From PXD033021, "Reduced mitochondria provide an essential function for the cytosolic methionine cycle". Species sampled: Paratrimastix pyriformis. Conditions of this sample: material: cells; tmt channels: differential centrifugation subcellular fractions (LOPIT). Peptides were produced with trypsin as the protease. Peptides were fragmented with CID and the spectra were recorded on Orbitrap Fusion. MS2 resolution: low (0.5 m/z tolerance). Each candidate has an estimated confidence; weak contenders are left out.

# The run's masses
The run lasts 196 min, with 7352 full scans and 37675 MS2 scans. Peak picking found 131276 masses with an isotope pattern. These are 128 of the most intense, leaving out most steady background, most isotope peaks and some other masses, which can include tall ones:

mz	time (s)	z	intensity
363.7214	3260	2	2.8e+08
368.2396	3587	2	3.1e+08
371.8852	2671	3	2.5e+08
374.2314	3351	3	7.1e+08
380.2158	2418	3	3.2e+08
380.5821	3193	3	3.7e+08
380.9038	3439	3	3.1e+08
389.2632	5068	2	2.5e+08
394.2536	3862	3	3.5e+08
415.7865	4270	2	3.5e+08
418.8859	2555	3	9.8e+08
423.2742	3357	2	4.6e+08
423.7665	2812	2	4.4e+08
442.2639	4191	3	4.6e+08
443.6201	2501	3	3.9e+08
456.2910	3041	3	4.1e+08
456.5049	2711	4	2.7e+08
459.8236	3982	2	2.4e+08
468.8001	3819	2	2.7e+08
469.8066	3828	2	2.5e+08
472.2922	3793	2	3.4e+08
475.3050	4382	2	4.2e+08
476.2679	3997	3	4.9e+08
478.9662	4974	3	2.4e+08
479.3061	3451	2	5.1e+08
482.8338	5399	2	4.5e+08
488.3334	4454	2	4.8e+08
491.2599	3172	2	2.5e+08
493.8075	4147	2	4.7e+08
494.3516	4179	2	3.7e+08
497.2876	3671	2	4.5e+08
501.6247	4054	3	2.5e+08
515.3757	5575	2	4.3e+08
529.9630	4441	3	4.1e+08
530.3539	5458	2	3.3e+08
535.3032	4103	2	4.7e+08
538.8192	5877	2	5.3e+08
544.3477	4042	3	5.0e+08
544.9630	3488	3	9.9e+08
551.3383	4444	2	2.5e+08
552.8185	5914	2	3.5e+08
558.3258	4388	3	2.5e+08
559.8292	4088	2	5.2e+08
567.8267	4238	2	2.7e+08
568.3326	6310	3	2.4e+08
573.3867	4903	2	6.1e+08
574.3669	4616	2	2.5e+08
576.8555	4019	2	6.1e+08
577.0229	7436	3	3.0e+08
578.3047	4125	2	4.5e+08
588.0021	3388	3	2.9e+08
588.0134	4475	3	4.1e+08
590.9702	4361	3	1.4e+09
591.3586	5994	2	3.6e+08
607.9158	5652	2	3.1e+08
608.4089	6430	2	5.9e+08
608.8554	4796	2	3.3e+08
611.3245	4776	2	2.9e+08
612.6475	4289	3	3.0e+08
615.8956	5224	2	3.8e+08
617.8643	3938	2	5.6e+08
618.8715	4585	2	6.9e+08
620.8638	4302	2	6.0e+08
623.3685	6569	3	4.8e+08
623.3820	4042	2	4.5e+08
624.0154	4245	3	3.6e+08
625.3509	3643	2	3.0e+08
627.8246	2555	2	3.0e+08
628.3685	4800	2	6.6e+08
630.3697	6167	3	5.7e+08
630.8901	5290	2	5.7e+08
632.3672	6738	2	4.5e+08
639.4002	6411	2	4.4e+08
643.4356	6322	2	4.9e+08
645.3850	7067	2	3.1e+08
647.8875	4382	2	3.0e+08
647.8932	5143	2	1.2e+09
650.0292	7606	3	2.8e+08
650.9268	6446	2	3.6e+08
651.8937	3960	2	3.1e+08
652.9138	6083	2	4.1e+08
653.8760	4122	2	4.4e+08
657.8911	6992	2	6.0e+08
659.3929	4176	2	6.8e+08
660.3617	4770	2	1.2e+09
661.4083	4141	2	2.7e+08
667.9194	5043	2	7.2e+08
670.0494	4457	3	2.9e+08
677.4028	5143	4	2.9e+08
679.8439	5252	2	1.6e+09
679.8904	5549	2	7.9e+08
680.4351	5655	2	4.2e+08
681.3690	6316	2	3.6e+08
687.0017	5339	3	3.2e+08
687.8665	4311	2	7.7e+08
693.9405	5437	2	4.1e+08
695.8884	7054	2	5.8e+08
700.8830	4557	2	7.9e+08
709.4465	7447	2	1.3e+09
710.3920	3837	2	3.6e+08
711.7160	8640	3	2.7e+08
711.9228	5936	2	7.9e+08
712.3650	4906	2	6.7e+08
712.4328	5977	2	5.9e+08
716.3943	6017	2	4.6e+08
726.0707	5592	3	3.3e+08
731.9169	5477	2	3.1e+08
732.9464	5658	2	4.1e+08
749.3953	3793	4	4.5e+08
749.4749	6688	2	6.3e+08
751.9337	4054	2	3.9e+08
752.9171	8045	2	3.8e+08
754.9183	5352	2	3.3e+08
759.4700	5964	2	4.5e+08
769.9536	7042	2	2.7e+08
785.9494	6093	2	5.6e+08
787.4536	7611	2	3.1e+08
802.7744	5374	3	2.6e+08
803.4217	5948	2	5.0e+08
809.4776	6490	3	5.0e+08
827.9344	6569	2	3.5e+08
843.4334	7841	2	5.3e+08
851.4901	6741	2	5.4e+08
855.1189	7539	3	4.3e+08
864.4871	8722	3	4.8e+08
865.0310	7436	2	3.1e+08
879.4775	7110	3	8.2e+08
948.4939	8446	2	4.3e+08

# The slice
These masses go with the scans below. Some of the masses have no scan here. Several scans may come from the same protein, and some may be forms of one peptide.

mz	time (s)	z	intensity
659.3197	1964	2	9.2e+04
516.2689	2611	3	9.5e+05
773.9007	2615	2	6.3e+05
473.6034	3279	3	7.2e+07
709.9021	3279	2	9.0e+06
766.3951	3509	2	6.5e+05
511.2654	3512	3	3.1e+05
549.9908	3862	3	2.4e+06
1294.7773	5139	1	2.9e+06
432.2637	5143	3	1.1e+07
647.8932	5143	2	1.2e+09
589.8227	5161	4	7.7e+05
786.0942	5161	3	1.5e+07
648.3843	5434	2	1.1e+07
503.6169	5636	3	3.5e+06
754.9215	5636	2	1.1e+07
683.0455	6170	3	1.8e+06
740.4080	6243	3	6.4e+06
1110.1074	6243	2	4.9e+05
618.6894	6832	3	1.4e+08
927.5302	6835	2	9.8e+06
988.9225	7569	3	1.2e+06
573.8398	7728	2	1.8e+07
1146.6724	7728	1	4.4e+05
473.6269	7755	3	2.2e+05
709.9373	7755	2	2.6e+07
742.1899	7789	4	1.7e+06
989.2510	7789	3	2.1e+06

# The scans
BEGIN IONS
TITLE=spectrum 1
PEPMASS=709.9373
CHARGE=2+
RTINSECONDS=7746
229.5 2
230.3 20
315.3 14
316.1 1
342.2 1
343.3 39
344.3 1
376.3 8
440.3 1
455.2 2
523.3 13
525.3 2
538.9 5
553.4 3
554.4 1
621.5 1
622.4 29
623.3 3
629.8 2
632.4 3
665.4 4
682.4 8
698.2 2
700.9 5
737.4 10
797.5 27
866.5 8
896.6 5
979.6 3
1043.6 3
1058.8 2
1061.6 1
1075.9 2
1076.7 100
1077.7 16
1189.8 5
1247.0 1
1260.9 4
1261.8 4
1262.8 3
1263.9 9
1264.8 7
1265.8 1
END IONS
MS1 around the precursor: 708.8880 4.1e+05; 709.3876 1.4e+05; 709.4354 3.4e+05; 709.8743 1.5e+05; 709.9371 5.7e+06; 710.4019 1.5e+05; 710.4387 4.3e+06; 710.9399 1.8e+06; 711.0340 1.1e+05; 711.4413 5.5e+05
First choice: [TMT6plex]-LPIQ[Deamidated]DVFK[TMT6plex], probability 0.99
Peak annotations: [(1076.7, "y7+"), (343.3, "b1+"), (622.4, "y3+"), (797.5, "b5+"), (1077.7, "y7+ isotope"), (315.3, "a1+"), (523.3, "y2+"), (737.4, "y4+"), (376.3, "y1+"), (682.4, "b4+"), (866.5, "y5+"), (700.9, "prec-H2O++"), (896.6, "b6+"), (538.9, "y7++"), (665.4, "b4-NH3+"), (1043.6, "b7+"), (553.4, "b3+"), (623.3, "y3+ isotope"), (979.6, "y6+"), (440.3, "b2+"), (554.4, "b3+ isotope")]

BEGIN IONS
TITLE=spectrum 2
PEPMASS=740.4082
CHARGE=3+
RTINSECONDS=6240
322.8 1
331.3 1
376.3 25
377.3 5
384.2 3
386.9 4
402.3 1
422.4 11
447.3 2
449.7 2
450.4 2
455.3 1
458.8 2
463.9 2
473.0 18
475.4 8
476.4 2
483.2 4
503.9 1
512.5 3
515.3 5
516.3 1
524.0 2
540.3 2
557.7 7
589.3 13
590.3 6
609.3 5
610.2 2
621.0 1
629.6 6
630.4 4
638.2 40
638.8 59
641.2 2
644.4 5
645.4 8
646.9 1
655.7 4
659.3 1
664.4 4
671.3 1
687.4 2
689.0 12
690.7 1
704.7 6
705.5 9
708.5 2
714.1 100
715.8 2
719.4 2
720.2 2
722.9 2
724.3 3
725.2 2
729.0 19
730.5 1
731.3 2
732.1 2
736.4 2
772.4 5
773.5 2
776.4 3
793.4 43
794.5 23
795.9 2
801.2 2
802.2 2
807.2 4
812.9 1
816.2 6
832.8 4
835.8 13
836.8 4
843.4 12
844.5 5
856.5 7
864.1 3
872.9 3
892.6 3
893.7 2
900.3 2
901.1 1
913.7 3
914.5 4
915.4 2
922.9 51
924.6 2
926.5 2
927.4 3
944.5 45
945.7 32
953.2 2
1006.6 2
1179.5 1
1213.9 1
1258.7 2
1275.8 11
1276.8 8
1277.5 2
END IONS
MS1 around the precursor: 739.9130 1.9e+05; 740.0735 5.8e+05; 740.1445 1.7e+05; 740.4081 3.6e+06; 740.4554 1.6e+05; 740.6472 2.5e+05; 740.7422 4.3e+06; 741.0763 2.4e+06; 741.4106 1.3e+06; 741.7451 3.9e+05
First choice: [TMT6plex]-TALEQATPGDNVGFNVK[TMT6plex], probability 0.99
Peak annotations: [(714.1, "b12++"), (638.8, "y10++"), (922.9, "b16++"), (944.5, "b7+"), (793.4, "y5+"), (376.3, "y1+"), (794.5, "y5+ isotope"), (473.0, "b7++"), (589.3, "y3+"), (843.4, "b6+"), (689.0, "y11++"), (422.4, "b6++"), (1275.8, "y10+"), (475.4, "y2+"), (1276.8, "y10+ isotope"), (590.3, "y3+ isotope"), (772.4, "b5+"), (515.3, "b3+"), (644.4, "b4+"), (844.5, "b6+ isotope"), (377.3, "y1+ isotope"), (664.4, "b11++"), (927.4, "b7-NH3+"), (384.2, "b2-H2O+"), (892.6, "y6+"), (872.9, "b15++"), (724.3, "y12++"), (776.4, "y5-NH3+"), (476.4, "y2+ isotope"), (926.5, "b7-H2O+"), (719.4, "y4-NH3+"), (773.5, "b5+ isotope"), (516.3, "b3+ isotope")]

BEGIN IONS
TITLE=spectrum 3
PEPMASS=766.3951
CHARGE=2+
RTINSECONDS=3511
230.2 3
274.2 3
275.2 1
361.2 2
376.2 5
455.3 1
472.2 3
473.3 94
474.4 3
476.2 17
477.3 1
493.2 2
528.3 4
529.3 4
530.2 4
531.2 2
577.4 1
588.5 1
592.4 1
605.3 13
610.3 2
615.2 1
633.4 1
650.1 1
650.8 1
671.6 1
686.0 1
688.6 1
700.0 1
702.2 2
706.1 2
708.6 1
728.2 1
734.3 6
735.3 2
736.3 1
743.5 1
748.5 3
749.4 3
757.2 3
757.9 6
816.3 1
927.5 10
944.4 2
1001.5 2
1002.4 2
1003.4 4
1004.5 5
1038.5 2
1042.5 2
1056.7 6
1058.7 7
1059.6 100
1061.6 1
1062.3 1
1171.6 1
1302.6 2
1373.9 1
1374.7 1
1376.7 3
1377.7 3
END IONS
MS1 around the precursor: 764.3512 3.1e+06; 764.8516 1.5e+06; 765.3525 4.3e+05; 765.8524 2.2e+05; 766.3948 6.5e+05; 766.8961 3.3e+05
First choice: [TMT6plex]-MDQ[Deamidated]PNQDPK[TMT6plex], probability 0.99
Peak annotations: [(1059.6, "b7+"), (473.3, "y2+"), (476.2, "b2+"), (605.3, "b3+"), (927.5, "y6+"), (1056.7, "y7+"), (376.2, "y1+"), (474.4, "y2+ isotope"), (702.2, "b4+"), (944.4, "b6+"), (477.3, "b2+ isotope")]

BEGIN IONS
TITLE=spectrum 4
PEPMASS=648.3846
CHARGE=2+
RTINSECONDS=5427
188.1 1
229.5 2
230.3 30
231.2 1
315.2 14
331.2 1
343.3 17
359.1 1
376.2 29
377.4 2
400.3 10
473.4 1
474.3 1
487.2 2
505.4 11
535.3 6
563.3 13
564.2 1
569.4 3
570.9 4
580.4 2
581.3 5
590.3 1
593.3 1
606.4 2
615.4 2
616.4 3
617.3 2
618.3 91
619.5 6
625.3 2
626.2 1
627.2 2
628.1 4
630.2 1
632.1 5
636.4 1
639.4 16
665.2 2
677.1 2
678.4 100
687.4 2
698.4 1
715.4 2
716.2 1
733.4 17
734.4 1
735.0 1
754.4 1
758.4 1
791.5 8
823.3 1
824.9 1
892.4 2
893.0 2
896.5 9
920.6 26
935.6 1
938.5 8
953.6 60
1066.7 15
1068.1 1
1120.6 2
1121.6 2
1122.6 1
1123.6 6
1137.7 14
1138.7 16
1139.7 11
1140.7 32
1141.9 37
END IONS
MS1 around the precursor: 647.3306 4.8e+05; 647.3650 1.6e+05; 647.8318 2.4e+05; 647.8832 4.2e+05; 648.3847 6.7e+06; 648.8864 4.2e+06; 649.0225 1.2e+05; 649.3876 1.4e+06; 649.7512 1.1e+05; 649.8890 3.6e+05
First choice: [TMT6plex]-IGYN[Deamidated]LEK[TMT6plex], probability 0.99
Peak annotations: [(678.4, "b4+"), (618.3, "y3+"), (953.6, "y6+"), (376.2, "y1+"), (920.6, "b6+"), (343.3, "b1+"), (733.4, "y4+"), (639.4, "prec-H2O++"), (315.2, "a1+"), (563.3, "b3+"), (505.4, "y2+"), (400.3, "b2+"), (896.5, "y5+"), (791.5, "b5+"), (619.5, "y3+ isotope"), (535.3, "a3+"), (377.4, "y1+ isotope"), (564.2, "b3+ isotope"), (734.4, "y4+ isotope")]

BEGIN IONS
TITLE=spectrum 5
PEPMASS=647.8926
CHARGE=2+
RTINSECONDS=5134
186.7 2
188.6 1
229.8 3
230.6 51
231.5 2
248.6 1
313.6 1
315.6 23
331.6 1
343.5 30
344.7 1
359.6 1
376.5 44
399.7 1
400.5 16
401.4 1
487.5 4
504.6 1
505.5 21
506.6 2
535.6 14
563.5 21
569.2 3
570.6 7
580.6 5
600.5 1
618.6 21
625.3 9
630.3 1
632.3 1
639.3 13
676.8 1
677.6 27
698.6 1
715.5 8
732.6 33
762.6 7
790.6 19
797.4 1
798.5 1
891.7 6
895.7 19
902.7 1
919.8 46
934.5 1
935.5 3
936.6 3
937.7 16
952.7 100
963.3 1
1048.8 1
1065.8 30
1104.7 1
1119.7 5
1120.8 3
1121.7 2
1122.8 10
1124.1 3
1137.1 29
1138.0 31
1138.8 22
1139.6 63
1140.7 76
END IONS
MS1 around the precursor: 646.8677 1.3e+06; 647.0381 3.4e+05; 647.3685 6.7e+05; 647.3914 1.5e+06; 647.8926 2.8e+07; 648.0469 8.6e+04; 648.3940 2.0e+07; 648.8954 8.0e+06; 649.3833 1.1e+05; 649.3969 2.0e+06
Relative to scan 4, this peptide measures about 0.98 Da lighter. Shared peaks include scan 4's b1+, b2+, b3+, y1+, y2+ and y3+.
First choice: [TMT6plex]-IGYNLEK[TMT6plex], probability 0.99
Peak annotations: [(952.7, "y6+"), (919.8, "b6+"), (376.5, "y1+"), (732.6, "y4+"), (343.5, "b1+"), (677.6, "b4+"), (315.6, "a1+"), (505.5, "y2+"), (563.5, "b3+"), (618.6, "y3+"), (895.7, "y5+"), (790.6, "b5+"), (400.5, "b2+"), (535.6, "a3+"), (639.3, "prec-H2O++"), (715.5, "y4-NH3+"), (762.6, "a5+"), (891.7, "a6+"), (487.5, "y2-H2O+"), (506.6, "y2+ isotope"), (401.4, "b2+ isotope")]

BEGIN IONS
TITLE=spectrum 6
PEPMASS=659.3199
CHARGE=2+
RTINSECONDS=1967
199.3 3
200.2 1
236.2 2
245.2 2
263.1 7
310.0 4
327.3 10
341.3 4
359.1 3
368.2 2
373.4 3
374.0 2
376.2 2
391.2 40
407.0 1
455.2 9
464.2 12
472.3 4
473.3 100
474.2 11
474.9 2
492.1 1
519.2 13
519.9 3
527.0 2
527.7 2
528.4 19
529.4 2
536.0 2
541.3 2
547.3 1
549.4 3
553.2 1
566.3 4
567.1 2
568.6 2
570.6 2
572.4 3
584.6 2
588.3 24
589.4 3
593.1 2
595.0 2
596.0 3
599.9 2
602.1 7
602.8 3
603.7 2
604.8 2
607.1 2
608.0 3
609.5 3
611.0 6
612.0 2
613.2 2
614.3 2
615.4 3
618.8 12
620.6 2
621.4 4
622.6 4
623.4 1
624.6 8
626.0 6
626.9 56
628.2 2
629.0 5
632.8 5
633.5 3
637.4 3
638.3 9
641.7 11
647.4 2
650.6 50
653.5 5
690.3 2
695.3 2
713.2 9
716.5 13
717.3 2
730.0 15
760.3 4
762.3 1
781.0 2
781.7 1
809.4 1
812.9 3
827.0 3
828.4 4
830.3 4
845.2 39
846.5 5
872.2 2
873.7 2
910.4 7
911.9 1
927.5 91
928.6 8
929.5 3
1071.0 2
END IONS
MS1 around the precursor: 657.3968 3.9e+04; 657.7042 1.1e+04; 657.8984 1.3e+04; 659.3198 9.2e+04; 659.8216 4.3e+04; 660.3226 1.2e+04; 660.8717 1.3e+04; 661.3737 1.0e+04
Relative to scan 3, this peptide measures about 214.15 Da lighter. The peaks in common include scan 3's y2+ and y6+. Moved by the same mass: that scan's b3+ to 391.2, b7+ to 845.2.
First choice: M[Oxidation]DQPNQDPK[TMT6plex], probability 0.99
Peak annotations: [(473.3, "y2+"), (927.5, "y6+"), (650.6, "prec-H2O++"), (391.2, "b3+"), (845.2, "b7+"), (588.3, "y3+"), (528.4, "y7++"), (716.5, "y4+"), (519.2, "y7-H2O++"), (464.2, "y6++"), (474.2, "y2+ isotope"), (455.2, "y2-H2O+ or y6-H2O++"), (713.2, "b6-NH3+"), (928.6, "y6+ isotope"), (910.4, "y6-NH3+"), (602.1, "b5+"), (263.1, "b2+"), (589.4, "y3+ isotope")]

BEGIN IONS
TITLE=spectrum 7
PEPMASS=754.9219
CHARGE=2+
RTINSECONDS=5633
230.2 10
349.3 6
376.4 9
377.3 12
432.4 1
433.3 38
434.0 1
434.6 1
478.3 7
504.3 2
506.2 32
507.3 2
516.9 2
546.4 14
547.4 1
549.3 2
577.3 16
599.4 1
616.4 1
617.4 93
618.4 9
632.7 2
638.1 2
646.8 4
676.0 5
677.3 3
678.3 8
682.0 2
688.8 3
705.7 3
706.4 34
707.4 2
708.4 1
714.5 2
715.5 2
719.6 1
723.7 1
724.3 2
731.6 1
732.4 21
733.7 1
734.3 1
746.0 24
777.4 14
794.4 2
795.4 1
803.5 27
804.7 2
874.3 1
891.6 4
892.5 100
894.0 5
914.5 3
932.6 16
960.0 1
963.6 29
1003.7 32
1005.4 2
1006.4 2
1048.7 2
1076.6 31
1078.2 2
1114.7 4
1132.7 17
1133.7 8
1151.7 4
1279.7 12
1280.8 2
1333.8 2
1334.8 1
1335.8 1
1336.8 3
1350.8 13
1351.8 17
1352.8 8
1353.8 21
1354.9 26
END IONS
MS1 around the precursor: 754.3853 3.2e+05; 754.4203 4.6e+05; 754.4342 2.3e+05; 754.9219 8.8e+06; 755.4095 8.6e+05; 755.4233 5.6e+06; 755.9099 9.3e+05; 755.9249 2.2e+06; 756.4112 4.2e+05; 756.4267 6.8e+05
First choice: [TMT6plex]-FEAEAN[Deamidated]AIGK[TMT6plex], probability 0.99
Peak annotations: [(892.5, "b6+"), (617.4, "y4+"), (433.3, "y2+"), (706.4, "b4+"), (506.2, "b2+"), (1003.7, "y8+"), (1076.6, "b8+"), (963.6, "b7+"), (803.5, "y6+"), (746.0, "prec-H2O++"), (732.4, "y5+"), (1132.7, "y9+"), (932.6, "y7+"), (577.3, "b3+"), (546.4, "y3+"), (777.4, "b5+"), (377.3, "b1+"), (618.4, "y4+ isotope"), (376.4, "y1+"), (678.3, "a4+"), (478.3, "a2+"), (349.3, "a1+"), (1114.7, "y9-H2O+"), (914.5, "y7-H2O+"), (707.4, "b4+ isotope"), (549.3, "a3+"), (507.3, "b2+ isotope"), (547.4, "y3+ isotope")]

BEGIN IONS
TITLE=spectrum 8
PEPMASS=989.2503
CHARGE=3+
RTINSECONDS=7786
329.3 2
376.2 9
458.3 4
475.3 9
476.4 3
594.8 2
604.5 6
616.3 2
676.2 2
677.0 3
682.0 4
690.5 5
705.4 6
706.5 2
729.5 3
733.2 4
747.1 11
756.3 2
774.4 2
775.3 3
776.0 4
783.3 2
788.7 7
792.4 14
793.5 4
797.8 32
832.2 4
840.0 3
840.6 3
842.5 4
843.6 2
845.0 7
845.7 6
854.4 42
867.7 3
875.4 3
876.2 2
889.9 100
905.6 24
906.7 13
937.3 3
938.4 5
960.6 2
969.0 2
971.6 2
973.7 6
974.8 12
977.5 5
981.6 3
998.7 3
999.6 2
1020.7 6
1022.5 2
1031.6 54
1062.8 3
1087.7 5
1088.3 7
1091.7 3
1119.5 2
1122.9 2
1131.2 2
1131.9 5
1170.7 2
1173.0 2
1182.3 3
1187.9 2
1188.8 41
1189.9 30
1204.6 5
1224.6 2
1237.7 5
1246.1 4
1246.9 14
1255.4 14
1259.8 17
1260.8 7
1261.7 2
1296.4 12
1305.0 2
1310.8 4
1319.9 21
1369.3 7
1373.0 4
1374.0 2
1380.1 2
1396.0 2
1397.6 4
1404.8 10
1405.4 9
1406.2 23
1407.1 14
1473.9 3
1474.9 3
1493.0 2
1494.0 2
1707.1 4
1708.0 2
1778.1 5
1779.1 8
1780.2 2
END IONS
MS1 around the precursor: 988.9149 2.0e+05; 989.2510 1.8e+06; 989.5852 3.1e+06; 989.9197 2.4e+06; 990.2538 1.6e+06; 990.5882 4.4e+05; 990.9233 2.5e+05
First choice: [TMT6plex]-VETGILRPGQVITIAPAN[Deamidated]LSTEVK[TMT6plex], probability 0.99
Peak annotations: [(889.9, "b15++"), (1031.6, "b18++"), (854.4, "b14++"), (1188.8, "y9+"), (797.8, "b13++"), (1189.9, "y9+ isotope"), (905.6, "y6+"), (1259.8, "y10+"), (792.4, "y5+"), (906.7, "y6+ isotope"), (747.1, "b12++"), (475.3, "y2+"), (376.2, "y1+"), (1260.8, "y10+ isotope"), (705.4, "y4+"), (973.7, "b17++"), (604.5, "y3+"), (1020.7, "y7+"), (690.5, "b11++"), (1087.7, "b19++"), (1778.1, "b15+"), (1373.0, "y11+"), (842.5, "b6+"), (458.3, "b2+"), (793.5, "y5+ isotope"), (1707.1, "b14+"), (981.6, "b7-NH3+"), (998.7, "b7+"), (729.5, "b5+"), (1474.9, "b12-H2O+"), (1473.9, "y12+"), (476.4, "y2+ isotope"), (1091.7, "y8+"), (1062.8, "y18++"), (706.5, "y4+ isotope"), (1131.2, "b20++"), (1374.0, "y11+ isotope"), (1494.0, "b12+ isotope"), (774.4, "y5-H2O+"), (999.6, "b7+ isotope"), (1708.0, "b14+ isotope"), (843.6, "b6+ isotope"), (1493.0, "b12+"), (616.3, "b4+"), (329.3, "b1+")]

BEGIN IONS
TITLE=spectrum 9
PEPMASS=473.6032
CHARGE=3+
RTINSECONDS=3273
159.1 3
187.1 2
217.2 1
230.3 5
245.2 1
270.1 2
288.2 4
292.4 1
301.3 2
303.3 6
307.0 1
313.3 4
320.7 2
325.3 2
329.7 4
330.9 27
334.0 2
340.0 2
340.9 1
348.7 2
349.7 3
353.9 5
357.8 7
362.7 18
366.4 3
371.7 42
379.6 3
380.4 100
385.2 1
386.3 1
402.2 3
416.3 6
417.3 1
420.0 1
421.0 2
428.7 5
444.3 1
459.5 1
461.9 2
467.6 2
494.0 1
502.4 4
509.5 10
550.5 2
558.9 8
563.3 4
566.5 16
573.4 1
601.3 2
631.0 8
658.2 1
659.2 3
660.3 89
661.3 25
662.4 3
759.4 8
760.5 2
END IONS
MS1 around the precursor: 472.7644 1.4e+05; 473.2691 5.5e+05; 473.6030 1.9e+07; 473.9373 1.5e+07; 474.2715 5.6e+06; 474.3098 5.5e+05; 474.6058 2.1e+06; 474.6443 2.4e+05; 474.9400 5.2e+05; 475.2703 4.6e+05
First choice: TGENK[TMT6plex]PFLGAR, probability 0.99
Peak annotations: [(380.4, "b5++"), (660.3, "y6+"), (371.7, "b5-H2O++ or b5-NH3++"), (330.9, "y6++"), (661.3, "y6+ isotope"), (566.5, "y8++"), (509.5, "y7++"), (759.4, "b5+"), (631.0, "y9++"), (558.9, "b8++"), (416.3, "y4+"), (303.3, "y3+"), (428.7, "b6++"), (563.3, "y5+"), (502.4, "b7++"), (288.2, "b3+"), (402.2, "b4+"), (159.1, "b2+"), (760.5, "b5+ isotope"), (417.3, "y4+ isotope")]

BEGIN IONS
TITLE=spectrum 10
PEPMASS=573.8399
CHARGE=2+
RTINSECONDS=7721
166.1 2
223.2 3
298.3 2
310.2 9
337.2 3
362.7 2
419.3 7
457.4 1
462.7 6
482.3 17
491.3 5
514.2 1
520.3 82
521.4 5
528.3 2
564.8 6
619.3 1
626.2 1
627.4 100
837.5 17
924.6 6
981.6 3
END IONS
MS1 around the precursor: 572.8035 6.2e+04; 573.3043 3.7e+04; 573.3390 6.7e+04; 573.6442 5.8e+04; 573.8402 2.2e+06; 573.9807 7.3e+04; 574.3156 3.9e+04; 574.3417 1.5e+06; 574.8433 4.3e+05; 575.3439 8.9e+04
First choice: [TMT6plex]-VQAVPISGF, probability 0.99
Peak annotations: [(627.4, "b4+"), (520.3, "y5+"), (837.5, "b6+"), (310.2, "y3+"), (924.6, "b7+"), (564.8, "prec-H2O++"), (521.4, "y5+ isotope"), (223.2, "y2+"), (981.6, "b8+"), (528.3, "b3+"), (166.1, "y1+"), (619.3, "y6+")]

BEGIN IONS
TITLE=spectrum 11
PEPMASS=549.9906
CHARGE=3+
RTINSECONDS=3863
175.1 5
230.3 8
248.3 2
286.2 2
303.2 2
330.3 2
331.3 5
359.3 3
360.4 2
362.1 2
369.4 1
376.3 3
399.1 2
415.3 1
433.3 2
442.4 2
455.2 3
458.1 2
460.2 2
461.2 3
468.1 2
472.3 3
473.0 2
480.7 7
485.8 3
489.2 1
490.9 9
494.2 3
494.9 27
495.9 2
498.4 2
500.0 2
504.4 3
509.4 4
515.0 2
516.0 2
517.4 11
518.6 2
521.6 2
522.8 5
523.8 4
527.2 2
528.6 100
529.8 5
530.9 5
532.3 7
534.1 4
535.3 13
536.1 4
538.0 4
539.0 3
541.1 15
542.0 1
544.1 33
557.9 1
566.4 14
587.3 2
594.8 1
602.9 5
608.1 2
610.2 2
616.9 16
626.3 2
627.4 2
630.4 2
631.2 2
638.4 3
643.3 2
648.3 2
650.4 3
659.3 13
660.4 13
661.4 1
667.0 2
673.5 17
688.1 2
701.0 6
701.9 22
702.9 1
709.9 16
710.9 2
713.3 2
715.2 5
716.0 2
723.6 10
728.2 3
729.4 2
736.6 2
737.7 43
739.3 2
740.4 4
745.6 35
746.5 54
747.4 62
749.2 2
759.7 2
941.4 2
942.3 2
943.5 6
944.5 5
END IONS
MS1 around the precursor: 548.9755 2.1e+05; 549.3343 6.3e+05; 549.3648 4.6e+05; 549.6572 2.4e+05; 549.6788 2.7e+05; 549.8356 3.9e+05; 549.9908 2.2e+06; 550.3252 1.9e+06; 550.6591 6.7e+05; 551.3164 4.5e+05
Compared with scan 9, this peptide measures about 229.16 Da heavier. Recurring here: scan 9's y6+, y7++ and y8++. Moved by the same mass, divided by the ion's charge: scan 9's b3+ to 517.4, b5++ to 494.9, b7++ to 616.9, b8++ to 673.5.
First choice: [TMT6plex]-TGENK[TMT6plex]PFLGAR, probability 0.99
Peak annotations: [(737.7, "b10++"), (544.1, "prec-H2O+++"), (494.9, "b5++"), (701.9, "b9++"), (673.5, "b8++"), (616.9, "b7++"), (566.4, "y8++"), (660.4, "y6+"), (659.3, "y10++"), (517.4, "b3+"), (175.1, "y1+"), (509.4, "y7++"), (661.4, "y6+ isotope")]

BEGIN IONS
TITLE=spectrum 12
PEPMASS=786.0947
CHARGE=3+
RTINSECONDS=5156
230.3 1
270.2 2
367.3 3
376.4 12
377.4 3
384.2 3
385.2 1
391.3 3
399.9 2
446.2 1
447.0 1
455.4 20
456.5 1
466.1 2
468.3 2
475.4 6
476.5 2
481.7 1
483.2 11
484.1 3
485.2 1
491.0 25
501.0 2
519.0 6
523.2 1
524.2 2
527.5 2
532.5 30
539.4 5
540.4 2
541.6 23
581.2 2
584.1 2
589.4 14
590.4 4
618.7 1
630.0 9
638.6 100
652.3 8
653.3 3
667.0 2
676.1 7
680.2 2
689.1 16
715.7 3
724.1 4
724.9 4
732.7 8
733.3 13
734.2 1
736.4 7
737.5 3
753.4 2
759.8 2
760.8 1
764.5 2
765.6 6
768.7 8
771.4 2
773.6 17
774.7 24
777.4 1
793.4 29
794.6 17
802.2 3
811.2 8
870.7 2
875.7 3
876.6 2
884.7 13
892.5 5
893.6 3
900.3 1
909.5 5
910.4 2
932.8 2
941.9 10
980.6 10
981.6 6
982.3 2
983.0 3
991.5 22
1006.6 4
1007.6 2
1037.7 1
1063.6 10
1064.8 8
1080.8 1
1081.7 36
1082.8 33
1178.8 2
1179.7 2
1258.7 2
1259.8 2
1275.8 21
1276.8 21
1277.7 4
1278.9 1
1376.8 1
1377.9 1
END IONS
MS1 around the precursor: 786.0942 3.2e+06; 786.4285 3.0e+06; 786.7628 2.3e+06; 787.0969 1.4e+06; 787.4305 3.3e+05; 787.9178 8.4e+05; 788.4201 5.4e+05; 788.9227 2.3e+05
Against scan 2, this peptide measures about 137.06 Da heavier. The peaks in common include scan 2's y1+, y2+, y3+, y5+, y10+, y10++ and y11++. Moved by the same mass, divided by the ion's charge: that scan's b3+ to 652.3 (b4+ here), b6+ to 980.6 (b7+ here), b6++ to 491.0 (b7++ here), b7+ to 1081.7 (b8+ here), b7++ to 541.6 (b8++ here).
First choice: [TMT6plex]-HTALEQATPGDNVGFNVK[TMT6plex], probability 0.99
Peak annotations: [(638.6, "y10++"), (1081.7, "b8+"), (532.5, "b8-H2O++"), (793.4, "y5+"), (491.0, "b7++"), (541.6, "b8++"), (991.5, "b17++"), (1275.8, "y10+"), (1276.8, "y10+ isotope"), (455.4, "b6++"), (773.6, "b13-H2O++"), (794.6, "y5+ isotope"), (689.1, "y11++"), (589.4, "y3+"), (733.3, "b12++"), (884.7, "b15++"), (376.4, "y1+"), (1063.6, "b8-H2O+"), (980.6, "b7+"), (941.9, "b16++"), (652.3, "b4+"), (811.2, "b14++"), (1064.8, "b8-H2O+ isotope"), (736.4, "y4+"), (676.1, "b11++"), (981.6, "b7+ isotope"), (475.4, "y2+"), (539.4, "b3+"), (590.4, "y3+ isotope"), (1006.6, "y7+"), (391.3, "b5++"), (377.4, "y1+ isotope"), (653.3, "b4+ isotope"), (737.5, "y4+ isotope"), (367.3, "b1+"), (1007.6, "y7+ isotope"), (1258.7, "y10-NH3+"), (468.3, "b2+"), (540.4, "b3+ isotope"), (476.5, "y2+ isotope"), (1259.8, "y10-NH3+ isotope")]

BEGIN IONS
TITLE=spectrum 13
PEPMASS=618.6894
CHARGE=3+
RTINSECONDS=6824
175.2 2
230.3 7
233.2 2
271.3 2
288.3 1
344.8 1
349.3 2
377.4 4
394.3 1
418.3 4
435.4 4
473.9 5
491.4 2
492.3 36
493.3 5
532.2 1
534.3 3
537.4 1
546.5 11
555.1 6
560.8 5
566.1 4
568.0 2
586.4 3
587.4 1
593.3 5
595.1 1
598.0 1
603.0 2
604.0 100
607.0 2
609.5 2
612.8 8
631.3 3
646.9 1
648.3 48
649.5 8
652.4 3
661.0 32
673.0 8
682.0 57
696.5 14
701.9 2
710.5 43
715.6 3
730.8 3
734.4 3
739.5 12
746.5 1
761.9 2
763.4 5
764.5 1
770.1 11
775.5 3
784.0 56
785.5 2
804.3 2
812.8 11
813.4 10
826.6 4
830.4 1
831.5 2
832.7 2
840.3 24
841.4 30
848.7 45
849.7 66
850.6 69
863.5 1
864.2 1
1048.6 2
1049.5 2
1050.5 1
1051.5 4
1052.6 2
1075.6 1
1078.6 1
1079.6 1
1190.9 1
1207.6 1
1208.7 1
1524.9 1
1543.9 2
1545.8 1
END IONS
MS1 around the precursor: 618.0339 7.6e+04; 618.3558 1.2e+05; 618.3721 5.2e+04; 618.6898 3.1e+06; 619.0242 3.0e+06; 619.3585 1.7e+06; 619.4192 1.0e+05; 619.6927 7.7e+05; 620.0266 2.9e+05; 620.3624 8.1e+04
First choice: [TMT6plex]-FDEIK[TMT6plex]DNVFIR, probability 0.99
Peak annotations: [(604.0, "b6++"), (682.0, "y9++"), (784.0, "b9++"), (648.3, "y5+"), (710.5, "b8++"), (492.3, "b2+"), (661.0, "b7++"), (840.3, "b10++"), (739.5, "y10++"), (546.5, "b5++"), (649.5, "y5+ isotope"), (612.8, "prec-H2O+++"), (673.0, "y9-H2O++"), (560.8, "y7++"), (493.3, "b2+ isotope"), (593.3, "a3+"), (763.4, "y6+"), (377.4, "b1+"), (418.3, "y3-NH3+"), (435.4, "y3+"), (631.3, "y5-NH3+"), (734.4, "b4+"), (534.3, "y4+"), (175.2, "y1+"), (764.5, "y6+ isotope")]

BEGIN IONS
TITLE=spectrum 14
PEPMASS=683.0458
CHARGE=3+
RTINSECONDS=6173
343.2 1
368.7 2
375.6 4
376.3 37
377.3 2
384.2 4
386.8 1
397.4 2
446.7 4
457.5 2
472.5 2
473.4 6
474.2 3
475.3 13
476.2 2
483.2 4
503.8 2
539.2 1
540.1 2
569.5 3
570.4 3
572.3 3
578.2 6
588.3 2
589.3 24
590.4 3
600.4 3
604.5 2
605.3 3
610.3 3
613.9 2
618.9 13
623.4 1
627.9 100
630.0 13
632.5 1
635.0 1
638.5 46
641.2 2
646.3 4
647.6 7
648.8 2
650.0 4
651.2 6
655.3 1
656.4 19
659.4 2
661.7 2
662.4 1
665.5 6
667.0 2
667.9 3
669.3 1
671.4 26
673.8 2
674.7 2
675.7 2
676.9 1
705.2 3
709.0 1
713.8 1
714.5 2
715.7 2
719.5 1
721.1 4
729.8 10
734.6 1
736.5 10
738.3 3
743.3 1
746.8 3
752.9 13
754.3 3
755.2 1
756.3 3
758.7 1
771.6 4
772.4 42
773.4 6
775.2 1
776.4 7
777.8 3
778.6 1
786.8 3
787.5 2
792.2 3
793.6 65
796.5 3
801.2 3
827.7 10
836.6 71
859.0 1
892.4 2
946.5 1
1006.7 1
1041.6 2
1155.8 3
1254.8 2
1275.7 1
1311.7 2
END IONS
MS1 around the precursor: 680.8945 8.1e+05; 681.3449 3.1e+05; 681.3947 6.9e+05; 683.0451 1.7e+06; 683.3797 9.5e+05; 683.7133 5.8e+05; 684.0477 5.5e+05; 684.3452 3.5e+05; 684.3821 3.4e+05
Against scan 2, the neutral mass is about 172.09 Da lighter. The peaks in common include scan 2's y1+, y2+, y3+, y5+ and y10++. Shifted by that mass, divided by the ion's charge: scan 2's b5+ to 600.4 (b3+ here), b6+ to 671.4 (b4+ here), b7+ to 772.4 (b5+ here), b11++ to 578.2 (b9++ here), b12++ to 627.9 (b10++ here).
First choice: [TMT6plex]-LEQATPGDNVGFNVK[TMT6plex], probability 0.99
Peak annotations: [(627.9, "b10++"), (836.6, "b14++"), (793.6, "y5+"), (638.5, "y10++"), (772.4, "b5+"), (376.3, "y1+"), (671.4, "b4+"), (589.3, "y3+"), (656.4, "b11++"), (475.3, "y2+"), (618.9, "b10-H2O++"), (736.5, "y4+"), (729.8, "b12++"), (827.7, "b14-H2O++"), (776.4, "y5-NH3+"), (773.4, "b5+ isotope"), (578.2, "b9++"), (590.4, "y3+ isotope"), (600.4, "b3+"), (1041.6, "b8+"), (1311.7, "b11+"), (503.8, "y7++"), (377.3, "y1+ isotope"), (476.2, "y2+ isotope")]

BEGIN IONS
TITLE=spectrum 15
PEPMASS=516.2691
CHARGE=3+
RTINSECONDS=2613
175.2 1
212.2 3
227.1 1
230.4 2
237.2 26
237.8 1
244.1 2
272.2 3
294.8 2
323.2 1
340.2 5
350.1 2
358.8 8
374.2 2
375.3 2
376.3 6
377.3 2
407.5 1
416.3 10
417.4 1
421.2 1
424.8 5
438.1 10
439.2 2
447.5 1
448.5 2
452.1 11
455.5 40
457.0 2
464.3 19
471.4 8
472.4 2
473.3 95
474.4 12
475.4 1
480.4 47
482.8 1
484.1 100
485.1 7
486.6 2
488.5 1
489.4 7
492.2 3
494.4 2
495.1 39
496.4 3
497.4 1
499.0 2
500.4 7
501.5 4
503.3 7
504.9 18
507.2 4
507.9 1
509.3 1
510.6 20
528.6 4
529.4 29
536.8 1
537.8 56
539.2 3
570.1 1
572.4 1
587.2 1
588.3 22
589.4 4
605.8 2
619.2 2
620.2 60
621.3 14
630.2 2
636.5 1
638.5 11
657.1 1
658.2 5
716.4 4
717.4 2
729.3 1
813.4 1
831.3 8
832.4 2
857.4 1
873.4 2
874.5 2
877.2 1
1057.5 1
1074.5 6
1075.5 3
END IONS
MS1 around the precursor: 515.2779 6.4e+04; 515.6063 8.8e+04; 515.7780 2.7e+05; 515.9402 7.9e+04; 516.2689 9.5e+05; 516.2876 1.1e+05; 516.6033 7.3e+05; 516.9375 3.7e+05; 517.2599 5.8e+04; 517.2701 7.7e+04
Relative to scan 6, the neutral mass is about 229.16 Da heavier. Recurring here: scan 6's y2+, y3+ and y4+. Moved by the same mass: scan 6's b2+ to 492.2, b3+ to 620.2, b5+ to 831.3, b7+ to 1074.5.
First choice: [TMT6plex]-M[Oxidation]DQPNQDPK[TMT6plex], probability 0.99
Peak annotations: [(473.3, "y2+"), (620.2, "b3+"), (537.8, "b7++"), (480.4, "b6++"), (455.5, "y6-H2O++ or y2-H2O+"), (237.2, "y2++"), (588.3, "y3+"), (510.6, "prec-H2O+++"), (464.3, "y6++ or a2+"), (621.3, "b3+ isotope"), (474.4, "y2+ isotope"), (358.8, "y4++"), (831.3, "b5+"), (1074.5, "b7+"), (376.3, "y1+"), (716.4, "y4+"), (589.4, "y3+ isotope"), (492.2, "b2+"), (1075.5, "b7+ isotope"), (294.8, "y3++"), (832.4, "b5+ isotope")]

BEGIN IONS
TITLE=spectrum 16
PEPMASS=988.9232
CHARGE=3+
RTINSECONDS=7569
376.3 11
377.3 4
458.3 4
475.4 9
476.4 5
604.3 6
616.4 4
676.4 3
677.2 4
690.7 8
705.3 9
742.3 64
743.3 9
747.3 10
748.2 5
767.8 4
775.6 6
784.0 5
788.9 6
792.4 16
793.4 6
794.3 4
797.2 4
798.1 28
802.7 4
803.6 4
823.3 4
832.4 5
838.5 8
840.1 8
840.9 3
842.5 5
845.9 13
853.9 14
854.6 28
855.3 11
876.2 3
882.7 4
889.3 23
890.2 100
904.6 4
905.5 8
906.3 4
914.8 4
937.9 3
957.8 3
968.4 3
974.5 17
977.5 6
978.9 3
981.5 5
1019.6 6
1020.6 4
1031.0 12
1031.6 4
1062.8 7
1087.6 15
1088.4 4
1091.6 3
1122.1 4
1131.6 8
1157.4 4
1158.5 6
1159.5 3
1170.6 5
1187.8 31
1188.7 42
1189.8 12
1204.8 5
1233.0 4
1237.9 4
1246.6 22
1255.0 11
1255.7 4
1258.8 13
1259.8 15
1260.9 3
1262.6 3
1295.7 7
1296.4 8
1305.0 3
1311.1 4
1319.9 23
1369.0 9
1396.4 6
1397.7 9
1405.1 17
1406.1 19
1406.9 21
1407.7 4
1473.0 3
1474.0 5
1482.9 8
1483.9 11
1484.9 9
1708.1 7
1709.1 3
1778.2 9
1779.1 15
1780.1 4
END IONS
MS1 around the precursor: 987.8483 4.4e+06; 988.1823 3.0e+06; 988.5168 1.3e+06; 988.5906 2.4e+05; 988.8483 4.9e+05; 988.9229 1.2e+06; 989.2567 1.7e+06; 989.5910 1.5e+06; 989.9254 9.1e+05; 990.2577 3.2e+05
Relative to scan 8, this peptide measures about 0.98 Da lighter. Shared peaks include that scan's b15+, b19++, y1+, y2+, y3+, y4+, y5+ and y6+.
First choice: [TMT6plex]-VETGILRPGQVITIAPANLSTEVK[TMT6plex], probability 0.99
Peak annotations: [(1187.8, "y9+"), (792.4, "y5+"), (1087.6, "b19++"), (853.9, "b14++"), (1258.8, "y10+"), (1031.0, "b18++"), (376.3, "y1+"), (747.3, "b12++"), (705.3, "y4+"), (475.4, "y2+"), (1778.2, "b15+"), (905.5, "y6+"), (793.4, "y5+ isotope"), (1019.6, "y7+"), (604.3, "y3+"), (842.5, "b6+"), (458.3, "b2+"), (616.4, "b4+"), (1020.6, "y7+ isotope"), (1473.0, "y12+")]

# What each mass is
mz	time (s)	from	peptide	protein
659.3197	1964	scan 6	M[Oxidation]DQPNQDPK[TMT6plex]	Elongation factor 1-alpha (A0ABQ8UB07)
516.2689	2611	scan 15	[TMT6plex]-M[Oxidation]DQPNQDPK[TMT6plex]	Elongation factor 1-alpha (A0ABQ8UB07)
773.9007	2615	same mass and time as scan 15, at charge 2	[TMT6plex]-M[Oxidation]DQPNQDPK[TMT6plex]	Elongation factor 1-alpha (A0ABQ8UB07)
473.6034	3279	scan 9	TGENK[TMT6plex]PFLGAR	Elongation factor 1-alpha (A0ABQ8UB07)
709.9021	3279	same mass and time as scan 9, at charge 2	TGENK[TMT6plex]PFLGAR	Elongation factor 1-alpha (A0ABQ8UB07)
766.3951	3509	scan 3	[TMT6plex]-MDQ[Deamidated]PNQDPK[TMT6plex]	Elongation factor 1-alpha (A0ABQ8UB07)
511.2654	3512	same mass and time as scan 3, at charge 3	[TMT6plex]-MDQ[Deamidated]PNQDPK[TMT6plex]	Elongation factor 1-alpha (A0ABQ8UB07)
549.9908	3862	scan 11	[TMT6plex]-TGENK[TMT6plex]PFLGAR	Elongation factor 1-alpha (A0ABQ8UB07)
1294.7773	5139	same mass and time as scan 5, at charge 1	[TMT6plex]-IGYNLEK[TMT6plex]	Elongation factor 1-alpha (A0ABQ8UB07)
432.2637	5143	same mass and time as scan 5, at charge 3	[TMT6plex]-IGYNLEK[TMT6plex]	Elongation factor 1-alpha (A0ABQ8UB07)
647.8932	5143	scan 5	[TMT6plex]-IGYNLEK[TMT6plex]	Elongation factor 1-alpha (A0ABQ8UB07)
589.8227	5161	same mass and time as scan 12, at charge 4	[TMT6plex]-HTALEQATPGDNVGFNVK[TMT6plex]	Elongation factor 1-alpha (A0ABQ8UB07)
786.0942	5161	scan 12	[TMT6plex]-HTALEQATPGDNVGFNVK[TMT6plex]	Elongation factor 1-alpha (A0ABQ8UB07)
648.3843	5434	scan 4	[TMT6plex]-IGYN[Deamidated]LEK[TMT6plex]	Elongation factor 1-alpha (A0ABQ8UB07)
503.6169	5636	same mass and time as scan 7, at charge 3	[TMT6plex]-FEAEAN[Deamidated]AIGK[TMT6plex]	Elongation factor 1-alpha (A0ABQ8UB07)
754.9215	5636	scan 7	[TMT6plex]-FEAEAN[Deamidated]AIGK[TMT6plex]	Elongation factor 1-alpha (A0ABQ8UB07)
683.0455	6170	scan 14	[TMT6plex]-LEQATPGDNVGFNVK[TMT6plex]	Elongation factor 1-alpha (A0ABQ8UB07)
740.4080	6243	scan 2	[TMT6plex]-TALEQATPGDNVGFNVK[TMT6plex]	Elongation factor 1-alpha (A0ABQ8UB07)
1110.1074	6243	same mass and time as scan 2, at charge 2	[TMT6plex]-TALEQATPGDNVGFNVK[TMT6plex]	Elongation factor 1-alpha (A0ABQ8UB07)
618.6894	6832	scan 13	[TMT6plex]-FDEIK[TMT6plex]DNVFIR	Elongation factor 1-alpha (A0ABQ8UB07)
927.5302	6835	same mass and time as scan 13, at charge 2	[TMT6plex]-FDEIK[TMT6plex]DNVFIR	Elongation factor 1-alpha (A0ABQ8UB07)
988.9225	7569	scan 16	[TMT6plex]-VETGILRPGQVITIAPANLSTEVK[TMT6plex]	Elongation factor 1-alpha (A0ABQ8UB07)
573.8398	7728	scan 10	[TMT6plex]-VQAVPISGF	Elongation factor 1-alpha (A0ABQ8UB07)
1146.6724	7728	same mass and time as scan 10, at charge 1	[TMT6plex]-VQAVPISGF	Elongation factor 1-alpha (A0ABQ8UB07)
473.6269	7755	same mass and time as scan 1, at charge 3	[TMT6plex]-LPIQ[Deamidated]DVFK[TMT6plex]	Elongation factor 1-alpha (A0ABQ8UB07)
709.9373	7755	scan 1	[TMT6plex]-LPIQ[Deamidated]DVFK[TMT6plex]	Elongation factor 1-alpha (A0ABQ8UB07)
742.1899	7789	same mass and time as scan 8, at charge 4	[TMT6plex]-VETGILRPGQVITIAPAN[Deamidated]LSTEVK[TMT6plex]	Elongation factor 1-alpha (A0ABQ8UB07)
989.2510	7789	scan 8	[TMT6plex]-VETGILRPGQVITIAPAN[Deamidated]LSTEVK[TMT6plex]	Elongation factor 1-alpha (A0ABQ8UB07)

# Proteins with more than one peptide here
- Scans 1, 2, 3, 4, 5, 6, 7, 8, 9, 10, 11, 12, 13, 14, 15 and 16: 11 peptides of Elongation factor 1-alpha (PAPYR_8223, A0ABQ8UB07). These scans cover residues 42-51, 155-185, 189-204, 244-251, 263-286 and 292-309 of its 455 residues.